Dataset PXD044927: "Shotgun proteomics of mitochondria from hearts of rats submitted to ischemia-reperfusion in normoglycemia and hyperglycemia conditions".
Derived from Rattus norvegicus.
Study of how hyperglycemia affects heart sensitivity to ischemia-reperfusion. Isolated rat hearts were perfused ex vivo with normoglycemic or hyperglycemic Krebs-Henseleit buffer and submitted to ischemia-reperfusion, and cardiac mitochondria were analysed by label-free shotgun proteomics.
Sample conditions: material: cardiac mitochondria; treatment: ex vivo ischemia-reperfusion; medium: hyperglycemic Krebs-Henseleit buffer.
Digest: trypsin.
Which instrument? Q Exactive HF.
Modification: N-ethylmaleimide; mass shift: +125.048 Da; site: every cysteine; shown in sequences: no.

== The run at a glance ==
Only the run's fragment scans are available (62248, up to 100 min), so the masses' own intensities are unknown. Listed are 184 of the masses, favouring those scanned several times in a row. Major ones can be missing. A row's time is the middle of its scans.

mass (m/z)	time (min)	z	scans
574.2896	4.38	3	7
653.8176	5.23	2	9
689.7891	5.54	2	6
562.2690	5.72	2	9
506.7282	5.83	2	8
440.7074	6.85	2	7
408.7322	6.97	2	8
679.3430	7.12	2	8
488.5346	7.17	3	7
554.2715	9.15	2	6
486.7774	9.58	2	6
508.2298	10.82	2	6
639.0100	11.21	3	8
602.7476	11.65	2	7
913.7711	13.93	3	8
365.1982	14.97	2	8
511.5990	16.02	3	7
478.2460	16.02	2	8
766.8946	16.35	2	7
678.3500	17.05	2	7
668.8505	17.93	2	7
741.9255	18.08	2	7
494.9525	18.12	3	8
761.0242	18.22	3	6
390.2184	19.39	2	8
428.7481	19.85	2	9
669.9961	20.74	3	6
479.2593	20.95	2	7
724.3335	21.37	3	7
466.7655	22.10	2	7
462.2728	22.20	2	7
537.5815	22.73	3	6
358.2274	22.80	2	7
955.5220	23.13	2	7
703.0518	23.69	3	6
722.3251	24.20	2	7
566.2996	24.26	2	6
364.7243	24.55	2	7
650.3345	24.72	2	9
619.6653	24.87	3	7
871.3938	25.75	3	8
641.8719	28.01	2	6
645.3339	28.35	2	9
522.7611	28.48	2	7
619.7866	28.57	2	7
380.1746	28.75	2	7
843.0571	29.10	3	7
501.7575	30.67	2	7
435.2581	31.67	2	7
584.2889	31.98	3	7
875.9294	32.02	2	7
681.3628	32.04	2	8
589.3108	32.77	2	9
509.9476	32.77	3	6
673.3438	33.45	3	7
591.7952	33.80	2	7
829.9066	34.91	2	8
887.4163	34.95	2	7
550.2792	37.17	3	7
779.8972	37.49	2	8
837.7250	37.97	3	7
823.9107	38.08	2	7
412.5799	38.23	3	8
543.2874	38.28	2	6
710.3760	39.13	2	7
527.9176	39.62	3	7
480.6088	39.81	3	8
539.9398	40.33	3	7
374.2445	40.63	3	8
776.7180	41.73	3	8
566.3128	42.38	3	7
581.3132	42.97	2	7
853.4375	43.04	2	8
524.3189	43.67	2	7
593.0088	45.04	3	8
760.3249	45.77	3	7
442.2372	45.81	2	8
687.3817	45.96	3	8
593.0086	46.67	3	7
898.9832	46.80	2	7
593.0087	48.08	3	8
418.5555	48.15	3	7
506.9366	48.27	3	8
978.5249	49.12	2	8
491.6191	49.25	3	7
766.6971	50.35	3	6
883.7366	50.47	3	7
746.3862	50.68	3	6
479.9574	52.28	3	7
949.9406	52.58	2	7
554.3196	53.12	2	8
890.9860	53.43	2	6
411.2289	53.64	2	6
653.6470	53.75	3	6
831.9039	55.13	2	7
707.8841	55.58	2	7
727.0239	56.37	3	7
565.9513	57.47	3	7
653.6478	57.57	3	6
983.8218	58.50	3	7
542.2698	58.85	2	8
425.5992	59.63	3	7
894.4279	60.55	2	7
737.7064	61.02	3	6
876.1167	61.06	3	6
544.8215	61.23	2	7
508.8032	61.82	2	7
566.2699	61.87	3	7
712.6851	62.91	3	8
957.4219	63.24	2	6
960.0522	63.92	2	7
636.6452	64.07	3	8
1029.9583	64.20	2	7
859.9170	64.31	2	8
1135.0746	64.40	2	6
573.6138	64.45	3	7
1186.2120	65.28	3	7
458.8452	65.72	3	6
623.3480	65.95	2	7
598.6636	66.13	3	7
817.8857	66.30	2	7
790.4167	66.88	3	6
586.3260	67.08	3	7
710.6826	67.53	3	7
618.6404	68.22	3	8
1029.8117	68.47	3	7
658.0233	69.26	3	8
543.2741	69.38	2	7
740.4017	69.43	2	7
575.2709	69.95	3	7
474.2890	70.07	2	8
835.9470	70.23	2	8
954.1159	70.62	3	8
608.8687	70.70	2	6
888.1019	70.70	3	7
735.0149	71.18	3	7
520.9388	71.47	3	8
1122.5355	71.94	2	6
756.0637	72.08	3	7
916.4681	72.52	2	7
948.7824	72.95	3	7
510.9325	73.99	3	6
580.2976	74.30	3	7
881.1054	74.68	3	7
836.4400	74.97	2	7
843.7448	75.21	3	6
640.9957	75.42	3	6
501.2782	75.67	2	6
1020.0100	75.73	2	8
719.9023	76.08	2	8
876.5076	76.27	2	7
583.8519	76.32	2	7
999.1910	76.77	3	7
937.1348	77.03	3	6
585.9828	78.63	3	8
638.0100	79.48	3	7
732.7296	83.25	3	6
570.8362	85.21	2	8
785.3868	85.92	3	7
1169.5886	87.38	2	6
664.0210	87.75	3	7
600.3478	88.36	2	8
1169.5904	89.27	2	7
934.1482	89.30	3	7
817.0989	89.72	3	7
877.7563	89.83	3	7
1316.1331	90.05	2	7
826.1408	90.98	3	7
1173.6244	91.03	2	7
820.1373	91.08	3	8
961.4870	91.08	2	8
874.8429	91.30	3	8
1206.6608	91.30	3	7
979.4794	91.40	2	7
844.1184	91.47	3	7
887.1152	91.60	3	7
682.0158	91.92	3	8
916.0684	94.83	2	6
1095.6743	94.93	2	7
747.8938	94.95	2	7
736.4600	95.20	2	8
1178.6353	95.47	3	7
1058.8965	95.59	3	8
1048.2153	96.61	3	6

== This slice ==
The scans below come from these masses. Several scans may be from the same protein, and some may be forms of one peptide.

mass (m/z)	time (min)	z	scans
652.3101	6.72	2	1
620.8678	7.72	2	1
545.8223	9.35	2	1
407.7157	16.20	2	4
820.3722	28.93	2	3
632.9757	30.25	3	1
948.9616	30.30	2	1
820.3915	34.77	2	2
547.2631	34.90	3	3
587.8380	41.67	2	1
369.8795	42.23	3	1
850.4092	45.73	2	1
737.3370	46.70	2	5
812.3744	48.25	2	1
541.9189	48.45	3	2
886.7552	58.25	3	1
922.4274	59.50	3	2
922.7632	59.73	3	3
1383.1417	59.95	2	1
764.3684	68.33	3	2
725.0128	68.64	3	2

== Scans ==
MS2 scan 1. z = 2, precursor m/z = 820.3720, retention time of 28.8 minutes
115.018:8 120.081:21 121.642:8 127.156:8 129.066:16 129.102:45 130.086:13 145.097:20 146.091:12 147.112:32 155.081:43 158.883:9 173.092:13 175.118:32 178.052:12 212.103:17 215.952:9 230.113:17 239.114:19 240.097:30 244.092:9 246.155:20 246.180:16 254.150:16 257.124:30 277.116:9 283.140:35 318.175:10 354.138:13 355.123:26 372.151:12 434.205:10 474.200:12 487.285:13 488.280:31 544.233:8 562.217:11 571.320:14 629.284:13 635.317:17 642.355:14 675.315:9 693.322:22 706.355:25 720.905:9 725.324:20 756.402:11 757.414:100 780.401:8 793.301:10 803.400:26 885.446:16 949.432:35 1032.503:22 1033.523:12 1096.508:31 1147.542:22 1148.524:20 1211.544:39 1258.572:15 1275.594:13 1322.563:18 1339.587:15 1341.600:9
Fragment assignments:
147.112 → y1 +K
246.180 → y2 +V
488.280 → y4 +NQ
635.317 → y5 +M(ox)
706.355 → y6 +A
949.432 → y8 +EN
1096.508 → y9 +F
1211.544 → y10 +D
1339.587 → y11 +Q
173.092 → b2 +AT
544.233 → b5 +QQD
129.102 → y1-H2O
130.086 → y1-NH3
571.320 → y5-CH4SO
642.355 → y6-CH4SO
756.402 → y7-CH4SO
885.446 → y8-CH4SO
1032.503 → y9-CH4SO
1147.542 → y10-CH4SO
1275.594 → y11-CH4SO
1322.563 → y11-NH3
725.324 → y12-H2O 2+
155.081 → b2-H2O
283.140 → b3-H2O
145.097 → a2
372.151 → internal QQD
120.081 → imm F
Candidate peptides:
1) ATQQDFENAM(ox)NQVK [near certain]
From: Enoyl-CoA delta isomerase 2 (Eci2, Q5XIC0)

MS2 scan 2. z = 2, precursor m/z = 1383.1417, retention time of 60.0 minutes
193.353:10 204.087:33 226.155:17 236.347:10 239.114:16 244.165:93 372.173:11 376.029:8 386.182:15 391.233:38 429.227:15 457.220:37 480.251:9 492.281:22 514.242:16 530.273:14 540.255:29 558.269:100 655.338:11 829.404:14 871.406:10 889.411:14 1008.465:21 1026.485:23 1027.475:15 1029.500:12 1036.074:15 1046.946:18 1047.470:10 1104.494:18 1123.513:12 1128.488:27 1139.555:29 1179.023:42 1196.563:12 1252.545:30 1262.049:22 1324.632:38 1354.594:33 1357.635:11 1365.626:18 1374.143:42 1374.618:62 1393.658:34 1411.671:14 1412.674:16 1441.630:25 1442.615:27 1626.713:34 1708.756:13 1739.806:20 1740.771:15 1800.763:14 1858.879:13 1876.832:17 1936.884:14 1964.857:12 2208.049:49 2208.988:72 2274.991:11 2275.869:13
Fragment assignments:
244.165 → y2 +PK
391.233 → y3 +F
492.281 → y4 +T
655.338 → y5 +Y
829.404 → y7 +SS
1128.488 → y9 +AC
1354.594 → y11 +PE
1441.630 → y12 +S
1626.713 → y14 +GQ
1739.806 → y15 +L
1876.832 → y16 +H
2208.049 → y19 +PFS
1104.494 → y19 2+
457.220 → b4
558.269 → b5 +T
889.411 → b8 +PFS
1026.485 → b9 +H
1139.555 → b10 +L
1196.563 → b11 +G
1324.632 → b12 +Q
1411.671 → b13 +S
1936.884 → b17
226.155 → y2-H2O
1858.879 → y16-H2O
540.255 → b5-H2O
871.406 → b8-H2O
1008.465 → b9-H2O
1393.658 → b13-H2O
1046.946 → b19-H2O 2+
1047.470 → b19-NH3 2+
1179.023 → b21-H2O 2+
1252.545 → b22-H2O 2+
429.227 → a4
530.273 → a5
1374.143 → precursor-H2O 2+
1374.618 → precursor-NH3 2+
239.114 → internal HT
386.182 → internal TFH
1412.674 → b13 iso1
Candidate peptides:
1) ATFHTPFSHLGQSPEACSSYTFPK [near certain]
From: Enoyl-CoA delta isomerase 2 (Eci2, Q5XIC0)

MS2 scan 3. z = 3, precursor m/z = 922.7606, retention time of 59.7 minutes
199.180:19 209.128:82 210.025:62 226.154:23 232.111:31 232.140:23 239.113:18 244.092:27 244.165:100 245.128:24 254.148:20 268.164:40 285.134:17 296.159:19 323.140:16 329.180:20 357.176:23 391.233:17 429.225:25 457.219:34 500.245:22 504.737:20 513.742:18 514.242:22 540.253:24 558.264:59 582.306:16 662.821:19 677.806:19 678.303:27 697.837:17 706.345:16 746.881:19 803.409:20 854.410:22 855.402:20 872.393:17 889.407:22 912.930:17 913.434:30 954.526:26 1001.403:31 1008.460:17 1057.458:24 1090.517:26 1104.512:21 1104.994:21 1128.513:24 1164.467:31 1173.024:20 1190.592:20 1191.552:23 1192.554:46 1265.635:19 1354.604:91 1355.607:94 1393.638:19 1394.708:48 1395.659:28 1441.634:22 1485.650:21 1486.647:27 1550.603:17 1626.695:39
Fragment assignments:
244.165 → y2 +PK
391.233 → y3 +F
1057.458 → y8
1128.513 → y9 +A
1354.604 → y11 +PE
677.806 → y11 2+
1441.634 → y12 +S
1626.695 → y14 +GQ
1104.512 → y19 2+
457.219 → b4
558.264 → b5 +T
889.407 → b8 +PFS
513.742 → b9 2+ +H
662.821 → b12 2+ +LGQ
706.345 → b13 2+ +S
226.154 → y2-H2O
540.253 → b5-H2O
1008.460 → b9-H2O
504.737 → b9-H2O 2+
1393.638 → b13-H2O
697.837 → b13-NH3 2+
429.225 → a4
582.306 → internal PFSHL
514.242 → b9 2+ iso1
678.303 → y11 2+ iso1
1355.607 → y11 iso1
Candidate peptides:
1) ATFHTPFSHLGQSPEACSSYTFPK isolated at M+1 [very likely]
From: Enoyl-CoA delta isomerase 2 (Eci2, Q5XIC0)

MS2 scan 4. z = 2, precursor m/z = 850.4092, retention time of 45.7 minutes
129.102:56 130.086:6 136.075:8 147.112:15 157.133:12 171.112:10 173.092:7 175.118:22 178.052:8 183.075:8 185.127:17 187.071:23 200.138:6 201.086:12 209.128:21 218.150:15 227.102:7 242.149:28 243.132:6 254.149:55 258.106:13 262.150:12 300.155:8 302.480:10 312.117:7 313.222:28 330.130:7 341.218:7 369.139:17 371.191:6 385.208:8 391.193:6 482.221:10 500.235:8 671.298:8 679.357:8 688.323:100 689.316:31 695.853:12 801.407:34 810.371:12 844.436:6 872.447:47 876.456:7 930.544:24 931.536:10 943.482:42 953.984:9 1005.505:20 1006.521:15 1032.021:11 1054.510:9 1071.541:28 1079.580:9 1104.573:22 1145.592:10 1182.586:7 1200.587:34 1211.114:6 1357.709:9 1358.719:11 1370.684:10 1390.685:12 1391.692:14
Fragment assignments:
175.118 → y1 +R
262.150 → y2 +S
391.193 → y3 +E
688.323 → y6 +PAE
801.407 → y7 +L
872.447 → y8 +A
943.482 → y9 +A
1071.541 → y10 +Q
1200.587 → y11 +E
1370.684 → y13 +GL
201.086 → b2 +EA
330.130 → b3 +E
500.235 → b5 +GL
671.298 → y6-NH3
1054.510 → y10-NH3
183.075 → b2-H2O
312.117 → b3-H2O
369.139 → b4-H2O
482.221 → b5-H2O
173.092 → a2
157.133 → internal AL-CO
171.112 → internal GL
185.127 → internal AL
187.071 → internal EG
243.132 → internal LE
258.106 → internal EQ
300.155 → internal EGL
371.191 → internal LEQ
Candidate peptides:
1) EAEGLEQAALPAEESR [near certain]
From: Thioredoxin-related transmembrane protein 4 (Tmx4, G3V912)

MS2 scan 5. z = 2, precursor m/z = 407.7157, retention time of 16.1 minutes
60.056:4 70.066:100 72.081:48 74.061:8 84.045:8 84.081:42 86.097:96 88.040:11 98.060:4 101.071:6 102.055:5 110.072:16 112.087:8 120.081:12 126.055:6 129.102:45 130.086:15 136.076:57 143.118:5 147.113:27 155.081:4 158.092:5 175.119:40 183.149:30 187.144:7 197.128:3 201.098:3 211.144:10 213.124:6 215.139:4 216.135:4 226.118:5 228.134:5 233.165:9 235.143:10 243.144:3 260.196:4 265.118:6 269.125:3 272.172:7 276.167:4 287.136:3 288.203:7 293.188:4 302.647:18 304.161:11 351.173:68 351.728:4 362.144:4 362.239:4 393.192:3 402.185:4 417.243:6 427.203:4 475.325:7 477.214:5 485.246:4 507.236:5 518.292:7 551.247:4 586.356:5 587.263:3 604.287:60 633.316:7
Fragment assignments:
175.119 → y1 +R
393.192 → y3 +SM
507.236 → y4 +N
604.287 → y5 +P
302.647 → y5 2+
351.173 → y6 2+ +P
211.144 → b2 +LP
158.092 → y1-NH3
587.263 → y5-NH3
183.149 → a2
70.066 → imm P
86.097 → imm L/I
112.087 → imm R-NH3
Candidate peptides:
1) LPPNSMR [very likely]
From: Enoyl-CoA delta isomerase 2 (Eci2, Q5XIC0)

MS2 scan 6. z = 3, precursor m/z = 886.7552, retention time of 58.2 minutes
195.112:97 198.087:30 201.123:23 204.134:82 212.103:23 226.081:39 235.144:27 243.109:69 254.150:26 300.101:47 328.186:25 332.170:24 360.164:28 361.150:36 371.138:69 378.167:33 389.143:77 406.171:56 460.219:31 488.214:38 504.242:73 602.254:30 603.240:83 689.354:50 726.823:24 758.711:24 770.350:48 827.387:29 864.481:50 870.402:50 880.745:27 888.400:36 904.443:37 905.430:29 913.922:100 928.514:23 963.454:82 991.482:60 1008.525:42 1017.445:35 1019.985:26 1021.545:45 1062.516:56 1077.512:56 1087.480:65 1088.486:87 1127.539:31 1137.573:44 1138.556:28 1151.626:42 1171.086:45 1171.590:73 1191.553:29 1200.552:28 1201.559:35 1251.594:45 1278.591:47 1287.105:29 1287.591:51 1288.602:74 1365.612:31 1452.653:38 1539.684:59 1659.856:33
Fragment assignments:
204.134 → y2 +GK
504.242 → y6
689.354 → y8 +GK
904.443 → y10 +SQ
991.482 → y11 +S
1062.516 → y12 +A
1191.553 → y13 +E
1278.591 → y14 +S
1365.612 → y15 +S
1452.653 → y16 +S
726.823 → y16 2+
1539.684 → y17 +S
770.350 → y17 2+
870.402 → y19 2+ +SL
913.922 → y20 2+ +S
963.454 → y21 2+ +V
1019.985 → y22 2+ +L
1077.512 → y23 2+ +D
243.109 → b2 +QN
406.171 → b3 +Y
226.081 → b2-NH3
389.143 → b3-NH3
488.214 → b4-NH3
602.254 → b5-H2O
603.240 → b5-NH3
880.745 → precursor-H2O 3+
201.123 → internal SL
328.186 → internal VDL
378.167 → internal YVD
Candidate peptides:
1) QNYVDLVSSLSSSSEASSQGKGGADGK [near certain]
From: Enoyl-CoA delta isomerase 2 (Eci2, Q5XIC0)

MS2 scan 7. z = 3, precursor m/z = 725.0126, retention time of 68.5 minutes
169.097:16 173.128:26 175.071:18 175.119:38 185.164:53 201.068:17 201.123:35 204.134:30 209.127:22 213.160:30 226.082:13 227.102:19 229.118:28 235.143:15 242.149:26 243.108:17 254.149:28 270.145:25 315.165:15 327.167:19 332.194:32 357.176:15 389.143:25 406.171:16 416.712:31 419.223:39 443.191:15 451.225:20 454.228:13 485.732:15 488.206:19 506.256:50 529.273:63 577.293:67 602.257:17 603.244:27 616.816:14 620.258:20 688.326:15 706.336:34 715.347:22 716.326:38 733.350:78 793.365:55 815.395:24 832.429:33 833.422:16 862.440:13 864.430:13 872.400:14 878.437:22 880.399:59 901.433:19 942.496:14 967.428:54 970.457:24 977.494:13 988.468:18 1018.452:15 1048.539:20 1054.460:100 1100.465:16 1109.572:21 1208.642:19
Compared with scan 6, this peptide measures about 485.23 Da lighter. The peaks in common include scan 6's b2, b3 and y2. Moved by the same mass: scan 6's y10 to 419.223 (y4 here), y11 to 506.256 (y5 here), y12 to 577.293 (y6 here), y13 to 706.336 (y7 here), y14 to 793.365 (y8 here).
Fragment assignments:
204.134 → y2 +GK
332.194 → y3 +Q
419.223 → y4 +S
506.256 → y5 +S
577.293 → y6 +A
706.336 → y7 +E
793.365 → y8 +S
880.399 → y9 +S
967.428 → y10 +S
1054.460 → y11 +S
243.108 → b2 +QN
406.171 → b3 +Y
733.350 → b6 +VDL
315.165 → y3-NH3
688.326 → y7-H2O
226.082 → b2-NH3
389.143 → b3-NH3
602.257 → b5-H2O
603.244 → b5-NH3
715.347 → b6-H2O
716.326 → b6-NH3
815.395 → b7-NH3
901.433 → b8-H2O
988.468 → b9-H2O
173.128 → internal SL-CO
175.071 → internal SS
185.164 → internal LV-CO
201.123 → internal SL
213.160 → internal LV
229.118 → internal DL
Candidate peptides:
1) QNYVDLVSSLSSSSEASSQGK [near certain]
From: Enoyl-CoA delta isomerase 2 (Eci2, Q5XIC0)

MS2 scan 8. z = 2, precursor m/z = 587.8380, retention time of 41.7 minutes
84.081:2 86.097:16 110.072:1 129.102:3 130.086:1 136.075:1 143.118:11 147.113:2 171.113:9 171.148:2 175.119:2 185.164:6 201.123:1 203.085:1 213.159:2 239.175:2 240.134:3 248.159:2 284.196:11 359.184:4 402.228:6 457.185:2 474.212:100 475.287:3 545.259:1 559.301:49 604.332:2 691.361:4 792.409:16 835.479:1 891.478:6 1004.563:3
Fragment assignments:
147.113 → y1 +K
248.159 → y2 +T
475.287 → y5 +GGI
604.332 → y6 +E
691.361 → y7 +S
792.409 → y8 +T
891.478 → y9 +V
1004.563 → y10 +L
171.113 → b2 +GI
284.196 → b3 +L
129.102 → y1-H2O
130.086 → y1-NH3
143.118 → a2
84.081 → imm K-NH3
86.097 → imm L/I
Candidate peptides:
1) GILVTSEGGITK [near certain]
From: Enoyl-CoA delta isomerase 2 (Eci2, Q5XIC0)

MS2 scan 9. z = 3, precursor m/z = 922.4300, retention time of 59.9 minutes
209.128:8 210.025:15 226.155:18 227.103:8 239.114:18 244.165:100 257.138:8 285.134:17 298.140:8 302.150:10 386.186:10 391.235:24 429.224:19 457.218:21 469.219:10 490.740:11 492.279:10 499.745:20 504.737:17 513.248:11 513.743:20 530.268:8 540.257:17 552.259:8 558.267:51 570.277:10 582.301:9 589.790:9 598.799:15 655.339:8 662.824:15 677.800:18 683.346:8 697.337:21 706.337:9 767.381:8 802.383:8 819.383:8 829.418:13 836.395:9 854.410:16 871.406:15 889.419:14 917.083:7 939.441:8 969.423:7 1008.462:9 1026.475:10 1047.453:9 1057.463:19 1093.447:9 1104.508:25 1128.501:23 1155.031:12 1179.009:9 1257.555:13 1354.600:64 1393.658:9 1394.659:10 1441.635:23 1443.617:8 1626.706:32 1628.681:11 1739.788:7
Same neutral mass as scan 2, at another charge and at about the same time. The peaks in common include scan 2's y5, y7, y9, y11, y12, y14, y15 and y19 2+.
Fragment assignments:
244.165 → y2 +PK
391.235 → y3 +F
492.279 → y4 +T
655.339 → y5 +Y
829.418 → y7 +SS
1057.463 → y8 +C
1128.501 → y9 +A
1257.555 → y10 +E
1354.600 → y11 +P
677.800 → y11 2+
1441.635 → y12 +S
1626.706 → y14 +GQ
1739.788 → y15 +L
1104.508 → y19 2+
1155.031 → y20 2+ +T
457.218 → b4
558.267 → b5 +T
802.383 → b7 +PF
889.419 → b8 +S
1026.475 → b9 +H
513.743 → b9 2+
570.277 → b10 2+ +L
598.799 → b11 2+ +G
662.824 → b12 2+ +Q
706.337 → b13 2+ +S
819.383 → b15 2+ +PE
226.155 → y2-H2O
302.150 → b3-H2O
540.257 → b5-H2O
871.406 → b8-H2O
1008.462 → b9-H2O
504.737 → b9-H2O 2+
589.790 → b11-H2O 2+
1393.658 → b13-H2O
1394.659 → b13-NH3
697.337 → b13-H2O 2+
1047.453 → b19-NH3 2+
1179.009 → b21-H2O 2+
429.224 → a4
530.268 → a5
227.103 → internal PE
239.114 → internal HT
257.138 → internal FH-CO
285.134 → internal FH
298.140 → internal PEA
469.219 → internal PFSH
582.301 → internal PFSHL
Candidate peptides:
1) ATFHTPFSHLGQSPEACSSYTFPK [near certain]
From: Enoyl-CoA delta isomerase 2 (Eci2, Q5XIC0)

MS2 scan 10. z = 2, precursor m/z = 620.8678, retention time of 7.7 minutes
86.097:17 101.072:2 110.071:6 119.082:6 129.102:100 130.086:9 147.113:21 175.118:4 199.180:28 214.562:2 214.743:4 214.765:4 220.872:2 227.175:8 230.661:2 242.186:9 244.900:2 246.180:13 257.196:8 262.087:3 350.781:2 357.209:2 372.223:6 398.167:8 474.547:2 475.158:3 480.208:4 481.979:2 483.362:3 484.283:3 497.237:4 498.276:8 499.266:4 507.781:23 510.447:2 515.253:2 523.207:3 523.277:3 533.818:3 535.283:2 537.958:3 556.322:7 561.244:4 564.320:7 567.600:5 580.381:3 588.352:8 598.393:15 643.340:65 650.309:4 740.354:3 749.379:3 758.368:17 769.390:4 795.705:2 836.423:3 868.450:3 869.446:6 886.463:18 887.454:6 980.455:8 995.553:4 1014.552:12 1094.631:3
Fragment assignments:
147.113 → y1 +K
246.180 → y2 +V
643.340 → y6
758.368 → y7 +D
886.463 → y8 +K
1014.552 → y9 +K
507.781 → y9 2+
564.320 → y10 2+ +L
227.175 → b2 +LL
483.362 → b4 +KK
598.393 → b5 +D
995.553 → b9
498.276 → b9 2+
1094.631 → b10 +V
129.102 → y1-H2O
130.086 → y1-NH3
357.209 → y3-H2O
740.354 → y7-H2O
868.450 → y8-H2O
869.446 → y8-NH3
499.266 → y9-NH3 2+
580.381 → b5-H2O
199.180 → a2
242.186 → internal LK
257.196 → internal KK
372.223 → internal KKD
398.167 → internal PGNE
497.237 → internal PGNEV
86.097 → imm L/I
Candidate peptides:
1) LLKKDPGNEVK [near certain]
From: Enoyl-CoA delta isomerase 2 (Eci2, Q5XIC0)

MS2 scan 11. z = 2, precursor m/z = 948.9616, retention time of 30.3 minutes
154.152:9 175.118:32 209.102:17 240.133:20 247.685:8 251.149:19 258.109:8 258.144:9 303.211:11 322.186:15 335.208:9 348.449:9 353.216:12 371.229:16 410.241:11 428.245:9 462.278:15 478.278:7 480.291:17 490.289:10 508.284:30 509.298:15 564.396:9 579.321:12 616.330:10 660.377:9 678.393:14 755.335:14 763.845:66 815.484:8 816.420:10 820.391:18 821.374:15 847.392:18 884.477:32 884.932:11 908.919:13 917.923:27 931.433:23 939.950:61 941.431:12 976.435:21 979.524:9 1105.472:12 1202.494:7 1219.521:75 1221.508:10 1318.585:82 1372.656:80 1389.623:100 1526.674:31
Fragment assignments:
175.118 → y1 +R
490.289 → y4 +TTL
847.392 → y6 +EC
976.435 → y7 +E
1105.472 → y8 +E
1219.521 → y9 +N
1318.585 → y10 +V
1389.623 → y11 +A
1526.674 → y12 +H
763.845 → y12 2+
820.391 → y13 2+ +L
258.144 → b2 +EK
371.229 → b3 +L
508.284 → b4 +H
579.321 → b5 +A
678.393 → b6 +V
1202.494 → y9-NH3
755.335 → y12-NH3 2+
240.133 → b2-H2O
353.216 → b3-H2O
660.377 → b6-H2O
480.291 → a4
939.950 → precursor-H2O 2+
209.102 → internal HA
251.149 → internal LH
322.186 → internal LHA
Candidate peptides:
1) EKLHAVNEEECTTLR [near certain]
From: Enoyl-CoA delta isomerase 2 (Eci2, Q5XIC0)

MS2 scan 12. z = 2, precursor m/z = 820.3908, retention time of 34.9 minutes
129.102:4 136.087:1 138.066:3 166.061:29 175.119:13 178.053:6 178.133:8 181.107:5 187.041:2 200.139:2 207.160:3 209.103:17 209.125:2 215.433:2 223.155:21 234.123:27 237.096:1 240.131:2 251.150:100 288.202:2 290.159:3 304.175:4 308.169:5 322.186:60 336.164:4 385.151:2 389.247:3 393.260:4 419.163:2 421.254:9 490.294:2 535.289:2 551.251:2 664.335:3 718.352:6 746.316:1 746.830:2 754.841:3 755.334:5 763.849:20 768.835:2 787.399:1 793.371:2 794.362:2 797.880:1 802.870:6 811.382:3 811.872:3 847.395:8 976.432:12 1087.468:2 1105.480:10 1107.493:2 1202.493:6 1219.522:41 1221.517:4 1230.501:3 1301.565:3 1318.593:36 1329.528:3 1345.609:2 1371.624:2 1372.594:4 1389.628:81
Against scan 11, the neutral mass is about 257.14 Da lighter. Shared peaks include that scan's y4, y6, y7, y8, y9, y10, y11 and y12 2+. Moved by the same mass: that scan's b4 to 251.150 (b2 here), b5 to 322.186 (b3 here), b6 to 421.254 (b4 here).
Fragment assignments:
175.119 → y1 +R
288.202 → y2 +L
389.247 → y3 +T
490.294 → y4 +T
718.352 → y5 +C
847.395 → y6 +E
976.432 → y7 +E
1105.480 → y8 +E
1219.522 → y9 +N
1318.593 → y10 +V
1389.628 → y11 +A
763.849 → y12 2+ +H
251.150 → b2 +LH
322.186 → b3 +A
421.254 → b4 +V
664.335 → b6 +NE
1087.468 → y8-H2O
1202.493 → y9-NH3
1301.565 → y10-NH3
1371.624 → y11-H2O
1372.594 → y11-NH3
754.841 → y12-H2O 2+
755.334 → y12-NH3 2+
304.175 → b3-H2O
223.155 → a2
393.260 → a4
811.382 → precursor-H2O 2+
811.872 → precursor-NH3 2+
181.107 → internal HA-CO
209.103 → internal HA
308.169 → internal HAV
Candidate peptides:
1) LHAVNEEECTTLR [near certain]
From: Enoyl-CoA delta isomerase 2 (Eci2, Q5XIC0)

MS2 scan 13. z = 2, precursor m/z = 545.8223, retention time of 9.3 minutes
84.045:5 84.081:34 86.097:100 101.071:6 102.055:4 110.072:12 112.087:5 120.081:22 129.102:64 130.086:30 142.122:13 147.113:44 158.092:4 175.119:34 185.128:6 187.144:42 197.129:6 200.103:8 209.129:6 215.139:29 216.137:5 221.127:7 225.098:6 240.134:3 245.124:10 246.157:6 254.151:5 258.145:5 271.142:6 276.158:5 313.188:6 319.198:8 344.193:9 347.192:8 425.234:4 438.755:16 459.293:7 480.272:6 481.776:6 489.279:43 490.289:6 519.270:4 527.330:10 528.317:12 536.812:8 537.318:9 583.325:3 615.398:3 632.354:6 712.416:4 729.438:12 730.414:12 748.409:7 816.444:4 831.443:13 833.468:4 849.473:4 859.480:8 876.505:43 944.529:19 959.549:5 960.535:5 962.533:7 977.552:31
Fragment assignments:
147.113 → y1 +K
459.293 → y4 +PSK
615.398 → y5 +R
729.438 → y6 +N
876.505 → y7 +F
438.755 → y7 2+
977.552 → y8 +T
489.279 → y8 2+
215.139 → b2 +IT
632.354 → b5 +FNR
816.444 → b7 +PS
944.529 → b8 +K
129.102 → y1-H2O
130.086 → y1-NH3
712.416 → y6-NH3
859.480 → y7-NH3
959.549 → y8-H2O
960.535 → y8-NH3
480.272 → y8-H2O 2+
197.129 → b2-H2O
344.193 → b3-H2O
187.144 → a2
536.812 → precursor-H2O 2+
313.188 → internal PSK
519.270 → internal TFNR
84.081 → imm K-NH3
86.097 → imm L/I
112.087 → imm R-NH3
120.081 → imm F
537.318 → precursor-H2O 2+ iso1
Candidate peptides:
1) ITFNRPSKK [near certain]
From: Enoyl-CoA delta isomerase 2 (Eci2, Q5XIC0)

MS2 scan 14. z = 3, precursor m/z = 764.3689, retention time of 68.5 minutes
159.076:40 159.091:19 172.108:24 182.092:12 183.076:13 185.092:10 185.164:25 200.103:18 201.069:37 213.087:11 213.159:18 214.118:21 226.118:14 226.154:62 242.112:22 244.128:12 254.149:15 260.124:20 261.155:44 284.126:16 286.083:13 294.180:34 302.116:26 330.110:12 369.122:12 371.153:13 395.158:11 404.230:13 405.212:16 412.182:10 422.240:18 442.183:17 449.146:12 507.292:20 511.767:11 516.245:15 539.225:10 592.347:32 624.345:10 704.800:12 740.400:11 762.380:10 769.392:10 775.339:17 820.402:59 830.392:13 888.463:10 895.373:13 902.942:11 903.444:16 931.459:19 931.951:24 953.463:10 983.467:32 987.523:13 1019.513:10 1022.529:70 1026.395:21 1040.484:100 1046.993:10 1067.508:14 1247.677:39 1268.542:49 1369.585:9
Fragment assignments:
261.155 → y2 +NK
507.292 → y4 +FV
254.149 → y4 2+
769.392 → y6 +FD
1022.529 → y9 +PGV
511.767 → y9 2+
1247.677 → y11 +PK
624.345 → y11 2+
902.942 → y15 2+
931.459 → y16 2+ +G
200.103 → b2 +QA
244.128 → y2-NH3
182.092 → b2-H2O
183.076 → b2-NH3
284.126 → b3-NH3
412.182 → b4-H2O
1026.395 → b9-H2O
172.108 → a2
516.245 → internal PGVFD
903.444 → y15 2+ iso1
Candidate peptides:
1) QATEGPCTMPKPGVFDFVNK [very likely]
From: Enoyl-CoA delta isomerase 2 (Eci2, Q5XIC0)

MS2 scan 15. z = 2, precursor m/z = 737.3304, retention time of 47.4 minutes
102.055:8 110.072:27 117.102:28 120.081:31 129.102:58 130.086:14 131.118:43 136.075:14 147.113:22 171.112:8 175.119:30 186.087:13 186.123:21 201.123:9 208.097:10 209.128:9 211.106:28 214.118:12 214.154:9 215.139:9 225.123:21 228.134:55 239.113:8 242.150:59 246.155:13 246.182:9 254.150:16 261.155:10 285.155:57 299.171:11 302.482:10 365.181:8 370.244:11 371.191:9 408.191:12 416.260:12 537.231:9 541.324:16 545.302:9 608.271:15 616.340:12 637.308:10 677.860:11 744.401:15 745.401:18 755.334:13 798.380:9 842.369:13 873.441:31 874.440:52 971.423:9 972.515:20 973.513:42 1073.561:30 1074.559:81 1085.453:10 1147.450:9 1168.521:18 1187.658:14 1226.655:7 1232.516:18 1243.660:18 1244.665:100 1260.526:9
Fragment assignments:
147.113 → y1 +K
261.155 → y3 +GG
1147.450 → y10
1260.526 → y11 +L
214.118 → b2 +NV
129.102 → y1-H2O
130.086 → y1-NH3
186.123 → a2
Candidate peptides:
1) NVLCSACSGQGGK [very likely]
From: DnaJ homolog subfamily A member 2 (Dnaja2, O35824)
Probably mixed in: VQGLTVEQAEAVAR (2+, m/z 735.90): y1 175.119, b2 228.134, y2 246.155, b3 285.155, y4 416.260, y5 545.302, y6 616.340, y7 744.401, y8 873.441, y9 972.515, y10 1073.561, y12 1243.660

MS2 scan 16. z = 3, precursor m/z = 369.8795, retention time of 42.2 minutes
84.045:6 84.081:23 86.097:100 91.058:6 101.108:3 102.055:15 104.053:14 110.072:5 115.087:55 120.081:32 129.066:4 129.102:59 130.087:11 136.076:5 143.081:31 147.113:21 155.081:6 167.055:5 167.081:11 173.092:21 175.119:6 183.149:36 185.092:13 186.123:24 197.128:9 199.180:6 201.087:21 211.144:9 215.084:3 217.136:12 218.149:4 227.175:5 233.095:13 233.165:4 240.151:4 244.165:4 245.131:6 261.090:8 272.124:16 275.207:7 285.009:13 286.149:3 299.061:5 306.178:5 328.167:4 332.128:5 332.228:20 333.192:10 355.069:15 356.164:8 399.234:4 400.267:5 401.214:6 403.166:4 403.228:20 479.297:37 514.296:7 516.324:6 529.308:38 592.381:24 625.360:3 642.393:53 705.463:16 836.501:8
Fragment assignments:
147.113 → y1 +K
275.207 → y2 +K
332.228 → y3 +G
479.297 → y4 +F
240.151 → y4 2+
592.381 → y5 +L
705.463 → y6 +L
836.501 → y7 +M
143.081 → b2 +AA
272.124 → b3 +E
403.166 → b4 +M
129.102 → y1-H2O
130.087 → y1-NH3
115.087 → a2
173.092 → internal AE-CO
186.123 → internal GK
199.180 → internal LL-CO
201.087 → internal AE
217.136 → internal ML-CO
227.175 → internal LL
233.095 → internal EM-CO
245.131 → internal ML
261.090 → internal EM
332.128 → internal AEM
333.192 → internal FGK
84.045 → imm E-H2O
84.081 → imm K-NH3
86.097 → imm L/I
101.108 → imm K
102.055 → imm E
104.053 → imm M
120.081 → imm F
Candidate peptides:
1) AAEMLLFGKK [near certain]
From: Enoyl-CoA delta isomerase 2 (Eci2, Q5XIC0)

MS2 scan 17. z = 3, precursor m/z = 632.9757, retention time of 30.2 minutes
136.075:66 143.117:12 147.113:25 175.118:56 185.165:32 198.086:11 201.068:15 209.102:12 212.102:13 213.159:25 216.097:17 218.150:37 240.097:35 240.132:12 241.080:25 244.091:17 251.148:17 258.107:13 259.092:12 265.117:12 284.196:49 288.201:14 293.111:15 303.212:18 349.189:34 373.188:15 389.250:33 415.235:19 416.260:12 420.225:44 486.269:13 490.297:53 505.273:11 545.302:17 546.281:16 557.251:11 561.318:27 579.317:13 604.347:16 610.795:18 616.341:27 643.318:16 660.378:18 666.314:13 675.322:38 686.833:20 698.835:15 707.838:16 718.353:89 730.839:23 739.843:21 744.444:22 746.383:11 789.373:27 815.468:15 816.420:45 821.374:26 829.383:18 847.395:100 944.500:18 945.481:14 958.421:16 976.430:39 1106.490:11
Same neutral mass as scan 11, in a different charge state and at about the same time. Shared peaks include scan 11's b5, y1, y4, y6 and y7.
Fragment assignments:
175.118 → y1 +R
288.201 → y2 +L
389.250 → y3 +T
490.297 → y4 +T
718.353 → y5 +C
847.395 → y6 +E
976.430 → y7 +E
579.317 → b5
829.383 → y6-H2O
958.421 → y7-H2O
240.132 → b2-H2O
561.318 → b5-H2O
660.378 → b6-H2O
Candidate peptides:
1) EKLHAVNEEECTTLR [near certain]
From: Enoyl-CoA delta isomerase 2 (Eci2, Q5XIC0)
Probably mixed in: EQYEEEM(ox)EAKAELQR (3+, m/z 633.62): b2 258.107, y3 416.260, y4 545.302, y5 616.341, y7 815.468

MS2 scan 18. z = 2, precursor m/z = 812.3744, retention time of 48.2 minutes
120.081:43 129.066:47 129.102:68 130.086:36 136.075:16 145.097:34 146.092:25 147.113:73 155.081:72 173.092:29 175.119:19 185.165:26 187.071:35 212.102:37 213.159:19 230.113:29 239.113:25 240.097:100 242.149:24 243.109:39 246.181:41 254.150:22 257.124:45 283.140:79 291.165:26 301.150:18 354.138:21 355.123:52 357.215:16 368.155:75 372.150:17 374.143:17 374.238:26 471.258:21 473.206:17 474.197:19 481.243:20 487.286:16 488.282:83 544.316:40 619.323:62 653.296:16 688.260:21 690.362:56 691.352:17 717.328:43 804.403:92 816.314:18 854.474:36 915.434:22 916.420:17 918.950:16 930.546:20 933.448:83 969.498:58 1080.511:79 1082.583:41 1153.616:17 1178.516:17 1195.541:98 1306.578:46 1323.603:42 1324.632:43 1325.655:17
Against scan 1, the neutral mass is about 16.00 Da lighter. Recurring here: scan 1's b2, y1, y2 and y4. Moved by the same mass: that scan's y5 to 619.323, y6 to 690.362, y8 to 933.448, y9 to 1080.511, y10 to 1195.541.
Fragment assignments:
147.113 → y1 +K
246.181 → y2 +V
374.238 → y3 +Q
488.282 → y4 +N
619.323 → y5 +M
690.362 → y6 +A
804.403 → y7 +N
933.448 → y8 +E
1080.511 → y9 +F
1195.541 → y10 +D
1323.603 → y11 +Q
173.092 → b2 +AT
301.150 → b3 +Q
129.102 → y1-H2O
130.086 → y1-NH3
357.215 → y3-NH3
471.258 → y4-NH3
915.434 → y8-H2O
916.420 → y8-NH3
1178.516 → y10-NH3
1306.578 → y11-NH3
653.296 → y11-H2O 2+
717.328 → y12-H2O 2+
155.081 → b2-H2O
283.140 → b3-H2O
145.097 → a2
212.102 → internal TQ-H2O
230.113 → internal TQ
243.109 → internal NQ
257.124 → internal QQ
372.150 → internal QQD
120.081 → imm F
Candidate peptides:
1) ATQQDFENAMNQVK [near certain]
From: Enoyl-CoA delta isomerase 2 (Eci2, Q5XIC0)

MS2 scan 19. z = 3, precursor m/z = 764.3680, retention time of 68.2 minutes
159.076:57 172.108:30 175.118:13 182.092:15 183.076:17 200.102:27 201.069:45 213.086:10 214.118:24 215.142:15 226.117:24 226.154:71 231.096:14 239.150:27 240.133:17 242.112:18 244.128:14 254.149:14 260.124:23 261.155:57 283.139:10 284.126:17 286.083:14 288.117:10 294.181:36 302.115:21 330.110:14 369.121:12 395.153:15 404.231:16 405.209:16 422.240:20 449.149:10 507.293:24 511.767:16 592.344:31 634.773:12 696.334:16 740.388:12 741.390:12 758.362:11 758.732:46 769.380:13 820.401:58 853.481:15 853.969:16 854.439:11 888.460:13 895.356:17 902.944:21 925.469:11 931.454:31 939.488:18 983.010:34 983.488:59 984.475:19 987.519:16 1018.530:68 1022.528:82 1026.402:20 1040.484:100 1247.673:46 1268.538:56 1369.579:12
The same precursor as scan 14 and at about the same time. The peaks in common include scan 14's y4, y4 2+, y6, y9, y9 2+, y11, y15 2+ and y16 2+.
Fragment assignments:
261.155 → y2 +NK
507.293 → y4 +FV
254.149 → y4 2+
769.380 → y6 +FD
925.469 → y8 +GV
1022.528 → y9 +P
511.767 → y9 2+
1247.673 → y11 +PK
740.388 → y13 2+ +TM
902.944 → y15 2+ +PC
931.454 → y16 2+ +G
200.102 → b2 +QA
244.128 → y2-NH3
182.092 → b2-H2O
183.076 → b2-NH3
283.139 → b3-H2O
284.126 → b3-NH3
895.356 → b8-H2O
1026.402 → b9-H2O
172.108 → a2
758.362 → precursor-H2O 3+
288.117 → internal TEG
Candidate peptides:
1) QATEGPCTMPKPGVFDFVNK [near certain]
From: Enoyl-CoA delta isomerase 2 (Eci2, Q5XIC0)

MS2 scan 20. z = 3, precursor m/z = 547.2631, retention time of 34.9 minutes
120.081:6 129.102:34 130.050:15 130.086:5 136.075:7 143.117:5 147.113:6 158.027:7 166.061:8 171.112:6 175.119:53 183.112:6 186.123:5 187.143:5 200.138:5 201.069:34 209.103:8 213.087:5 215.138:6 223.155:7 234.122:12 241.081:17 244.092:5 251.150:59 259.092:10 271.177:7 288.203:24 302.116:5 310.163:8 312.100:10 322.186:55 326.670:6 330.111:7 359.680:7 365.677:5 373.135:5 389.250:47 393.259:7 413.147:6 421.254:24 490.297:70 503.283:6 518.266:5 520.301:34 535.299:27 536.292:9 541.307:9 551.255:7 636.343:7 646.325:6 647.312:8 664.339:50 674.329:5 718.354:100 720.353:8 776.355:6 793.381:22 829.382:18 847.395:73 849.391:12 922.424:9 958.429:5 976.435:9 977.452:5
Same neutral mass as scan 12, in a different charge state and at about the same time. Recurring here: that scan's b6, y1, y2, y3, y4, y5, y6 and y7.
Fragment assignments:
175.119 → y1 +R
288.203 → y2 +L
389.250 → y3 +T
490.297 → y4 +T
718.354 → y5 +C
359.680 → y5 2+
847.395 → y6 +E
976.435 → y7 +E
251.150 → b2 +LH
322.186 → b3 +A
421.254 → b4 +V
535.299 → b5 +N
664.339 → b6 +E
793.381 → b7 +E
922.424 → b8 +E
271.177 → y2-NH3
186.123 → y3-H2O 2+
829.382 → y6-H2O
958.429 → y7-H2O
518.266 → b5-NH3
646.325 → b6-H2O
647.312 → b6-NH3
776.355 → b7-NH3
223.155 → a2
393.259 → a4
636.343 → a6
143.117 → internal AV-CO
171.112 → internal AV
187.143 → internal TL-CO
209.103 → internal HA
215.138 → internal TL
241.081 → internal EE-H2O
244.092 → internal NE
259.092 → internal EE
302.116 → internal CT-CO
312.100 → internal CT-H2O
330.111 → internal CT
373.135 → internal NEE
Candidate peptides:
1) LHAVNEEECTTLR [near certain]
From: Enoyl-CoA delta isomerase 2 (Eci2, Q5XIC0)

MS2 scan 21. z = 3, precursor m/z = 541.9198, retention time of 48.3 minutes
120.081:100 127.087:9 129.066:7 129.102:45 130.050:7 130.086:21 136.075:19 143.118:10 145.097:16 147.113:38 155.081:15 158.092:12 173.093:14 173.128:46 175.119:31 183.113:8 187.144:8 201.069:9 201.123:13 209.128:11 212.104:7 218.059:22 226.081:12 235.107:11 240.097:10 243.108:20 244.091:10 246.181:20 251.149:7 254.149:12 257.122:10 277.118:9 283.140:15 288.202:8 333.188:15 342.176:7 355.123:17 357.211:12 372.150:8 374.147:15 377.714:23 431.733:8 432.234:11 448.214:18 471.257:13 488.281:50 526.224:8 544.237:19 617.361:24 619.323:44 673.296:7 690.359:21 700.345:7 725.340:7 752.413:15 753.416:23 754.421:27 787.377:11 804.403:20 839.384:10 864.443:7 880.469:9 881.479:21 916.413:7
Same neutral mass as scan 18, at another charge and at about the same time. The peaks in common include that scan's b2, y1, y2, y4, y5, y6 and y7.
Fragment assignments:
147.113 → y1 +K
246.181 → y2 +V
488.281 → y4 +NQ
619.323 → y5 +M
690.359 → y6 +A
804.403 → y7 +N
173.093 → b2 +AT
544.237 → b5 +QQD
129.102 → y1-H2O
130.086 → y1-NH3
357.211 → y3-NH3
471.257 → y4-NH3
787.377 → y7-NH3
916.413 → y8-NH3
155.081 → b2-H2O
283.140 → b3-H2O
526.224 → b5-H2O
673.296 → b6-H2O
145.097 → a2
243.108 → internal NQ
244.091 → internal QD
257.122 → internal QQ
277.118 → internal FE
342.176 → internal NQV
372.150 → internal QQD
374.147 → internal MNQ
120.081 → imm F
Candidate peptides:
1) ATQQDFENAMNQVK [near certain]
From: Enoyl-CoA delta isomerase 2 (Eci2, Q5XIC0)

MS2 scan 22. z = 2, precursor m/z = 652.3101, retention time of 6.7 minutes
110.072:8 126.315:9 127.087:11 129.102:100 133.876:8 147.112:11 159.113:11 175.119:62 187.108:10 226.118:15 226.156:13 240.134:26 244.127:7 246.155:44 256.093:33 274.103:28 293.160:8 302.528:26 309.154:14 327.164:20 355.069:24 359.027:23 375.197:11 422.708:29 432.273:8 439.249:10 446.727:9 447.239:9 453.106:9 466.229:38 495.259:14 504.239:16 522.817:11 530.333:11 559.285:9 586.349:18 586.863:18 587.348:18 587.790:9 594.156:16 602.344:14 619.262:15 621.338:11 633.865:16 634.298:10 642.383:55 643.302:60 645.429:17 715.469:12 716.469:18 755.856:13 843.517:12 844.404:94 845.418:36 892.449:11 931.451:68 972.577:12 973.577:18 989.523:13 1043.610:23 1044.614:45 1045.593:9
Fragment assignments:
175.119 → y1 +R
246.155 → y2 +A
375.197 → y3 +E
504.239 → y4 +E
619.262 → y5 +D
844.404 → y7 +PK
422.708 → y7 2+
931.451 → y8 +S
466.229 → y8 2+
559.285 → y10 2+ +SV
587.790 → y11 2+ +G
274.103 → b3 +EGS
256.093 → b3-H2O
643.302 → precursor-H2O 2+
226.118 → internal GSV-H2O
244.127 → internal GSV
Candidate peptides:
1) EGSVSPKDEEAR [near certain]
From: Thioredoxin-related transmembrane protein 4 (Tmx4, G3V912)

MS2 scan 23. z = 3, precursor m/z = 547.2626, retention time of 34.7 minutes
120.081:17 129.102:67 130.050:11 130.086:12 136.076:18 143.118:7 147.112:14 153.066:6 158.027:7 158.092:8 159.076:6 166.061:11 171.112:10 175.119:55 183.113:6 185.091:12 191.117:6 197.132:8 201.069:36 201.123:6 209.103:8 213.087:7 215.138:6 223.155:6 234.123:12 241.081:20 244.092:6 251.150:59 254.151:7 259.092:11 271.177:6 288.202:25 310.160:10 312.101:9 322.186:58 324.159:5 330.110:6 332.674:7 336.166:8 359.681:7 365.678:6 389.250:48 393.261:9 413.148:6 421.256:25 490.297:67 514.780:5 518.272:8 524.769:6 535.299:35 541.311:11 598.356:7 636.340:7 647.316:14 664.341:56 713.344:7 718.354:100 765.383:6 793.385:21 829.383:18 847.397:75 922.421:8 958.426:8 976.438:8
Same neutral mass as scan 12, in a different charge state and at about the same time. Recurring here: scan 12's b6, y1, y2, y3, y4, y5, y6 and y7.
Fragment assignments:
175.119 → y1 +R
288.202 → y2 +L
389.250 → y3 +T
490.297 → y4 +T
718.354 → y5 +C
359.681 → y5 2+
847.397 → y6 +E
976.438 → y7 +E
251.150 → b2 +LH
322.186 → b3 +A
421.256 → b4 +V
535.299 → b5 +N
664.341 → b6 +E
332.674 → b6 2+
793.385 → b7 +E
922.421 → b8 +E
158.092 → y1-NH3
271.177 → y2-NH3
829.383 → y6-H2O
958.426 → y7-H2O
518.272 → b5-NH3
647.316 → b6-NH3
324.159 → b6-NH3 2+
223.155 → a2
393.261 → a4
765.383 → a7
143.118 → internal AV-CO
171.112 → internal AV
209.103 → internal HA
215.138 → internal TL
241.081 → internal EE-H2O
244.092 → internal NE
259.092 → internal EE
312.101 → internal CT-H2O
330.110 → internal CT
Candidate peptides:
1) LHAVNEEECTTLR [near certain]
From: Enoyl-CoA delta isomerase 2 (Eci2, Q5XIC0)

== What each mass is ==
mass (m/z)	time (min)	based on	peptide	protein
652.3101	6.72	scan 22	EGSVSPKDEEAR	Tmx4
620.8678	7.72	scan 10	LLKKDPGNEVK	Eci2
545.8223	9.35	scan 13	ITFNRPSKK	Eci2
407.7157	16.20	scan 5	LPPNSMR	Eci2
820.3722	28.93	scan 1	ATQQDFENAM(ox)NQVK	Eci2
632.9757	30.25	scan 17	EKLHAVNEEECTTLR	Eci2
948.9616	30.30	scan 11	EKLHAVNEEECTTLR	Eci2
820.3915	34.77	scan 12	LHAVNEEECTTLR	Eci2
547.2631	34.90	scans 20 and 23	LHAVNEEECTTLR	Eci2
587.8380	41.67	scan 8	GILVTSEGGITK	Eci2
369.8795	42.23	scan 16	AAEMLLFGKK	Eci2
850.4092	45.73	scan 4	EAEGLEQAALPAEESR	Tmx4
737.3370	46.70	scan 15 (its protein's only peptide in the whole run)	NVLCSACSGQGGK	Dnaja2 (rests on one peptide)
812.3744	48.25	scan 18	ATQQDFENAMNQVK	Eci2
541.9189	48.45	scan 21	ATQQDFENAMNQVK	Eci2
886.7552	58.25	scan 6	QNYVDLVSSLSSSSEASSQGKGGADGK	Eci2
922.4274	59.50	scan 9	ATFHTPFSHLGQSPEACSSYTFPK	Eci2
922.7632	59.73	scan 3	ATFHTPFSHLGQSPEACSSYTFPK isolated at M+1	Eci2
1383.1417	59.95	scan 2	ATFHTPFSHLGQSPEACSSYTFPK	Eci2
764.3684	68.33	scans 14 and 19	QATEGPCTMPKPGVFDFVNK	Eci2
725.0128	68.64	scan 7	QNYVDLVSSLSSSSEASSQGK	Eci2

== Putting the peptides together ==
- Scans 1, 2, 3, 5, 6, 7, 8, 9, 10, 11, 12, 13, 14, 16, 17, 18, 19, 20, 21 and 23: 12 peptides of Enoyl-CoA delta isomerase 2 (Eci2, Q5XIC0). These scans cover residues 36-60, 69-88, 107-133, 139-159, 263-286, 293-302, 337-343 and 355-369 of its 391 residues.
- Scans 4 and 22: 2 peptides of Thioredoxin-related transmembrane protein 4 (Tmx4, G3V912). These scans cover residues 21-36 and 302-313 of its 336 residues.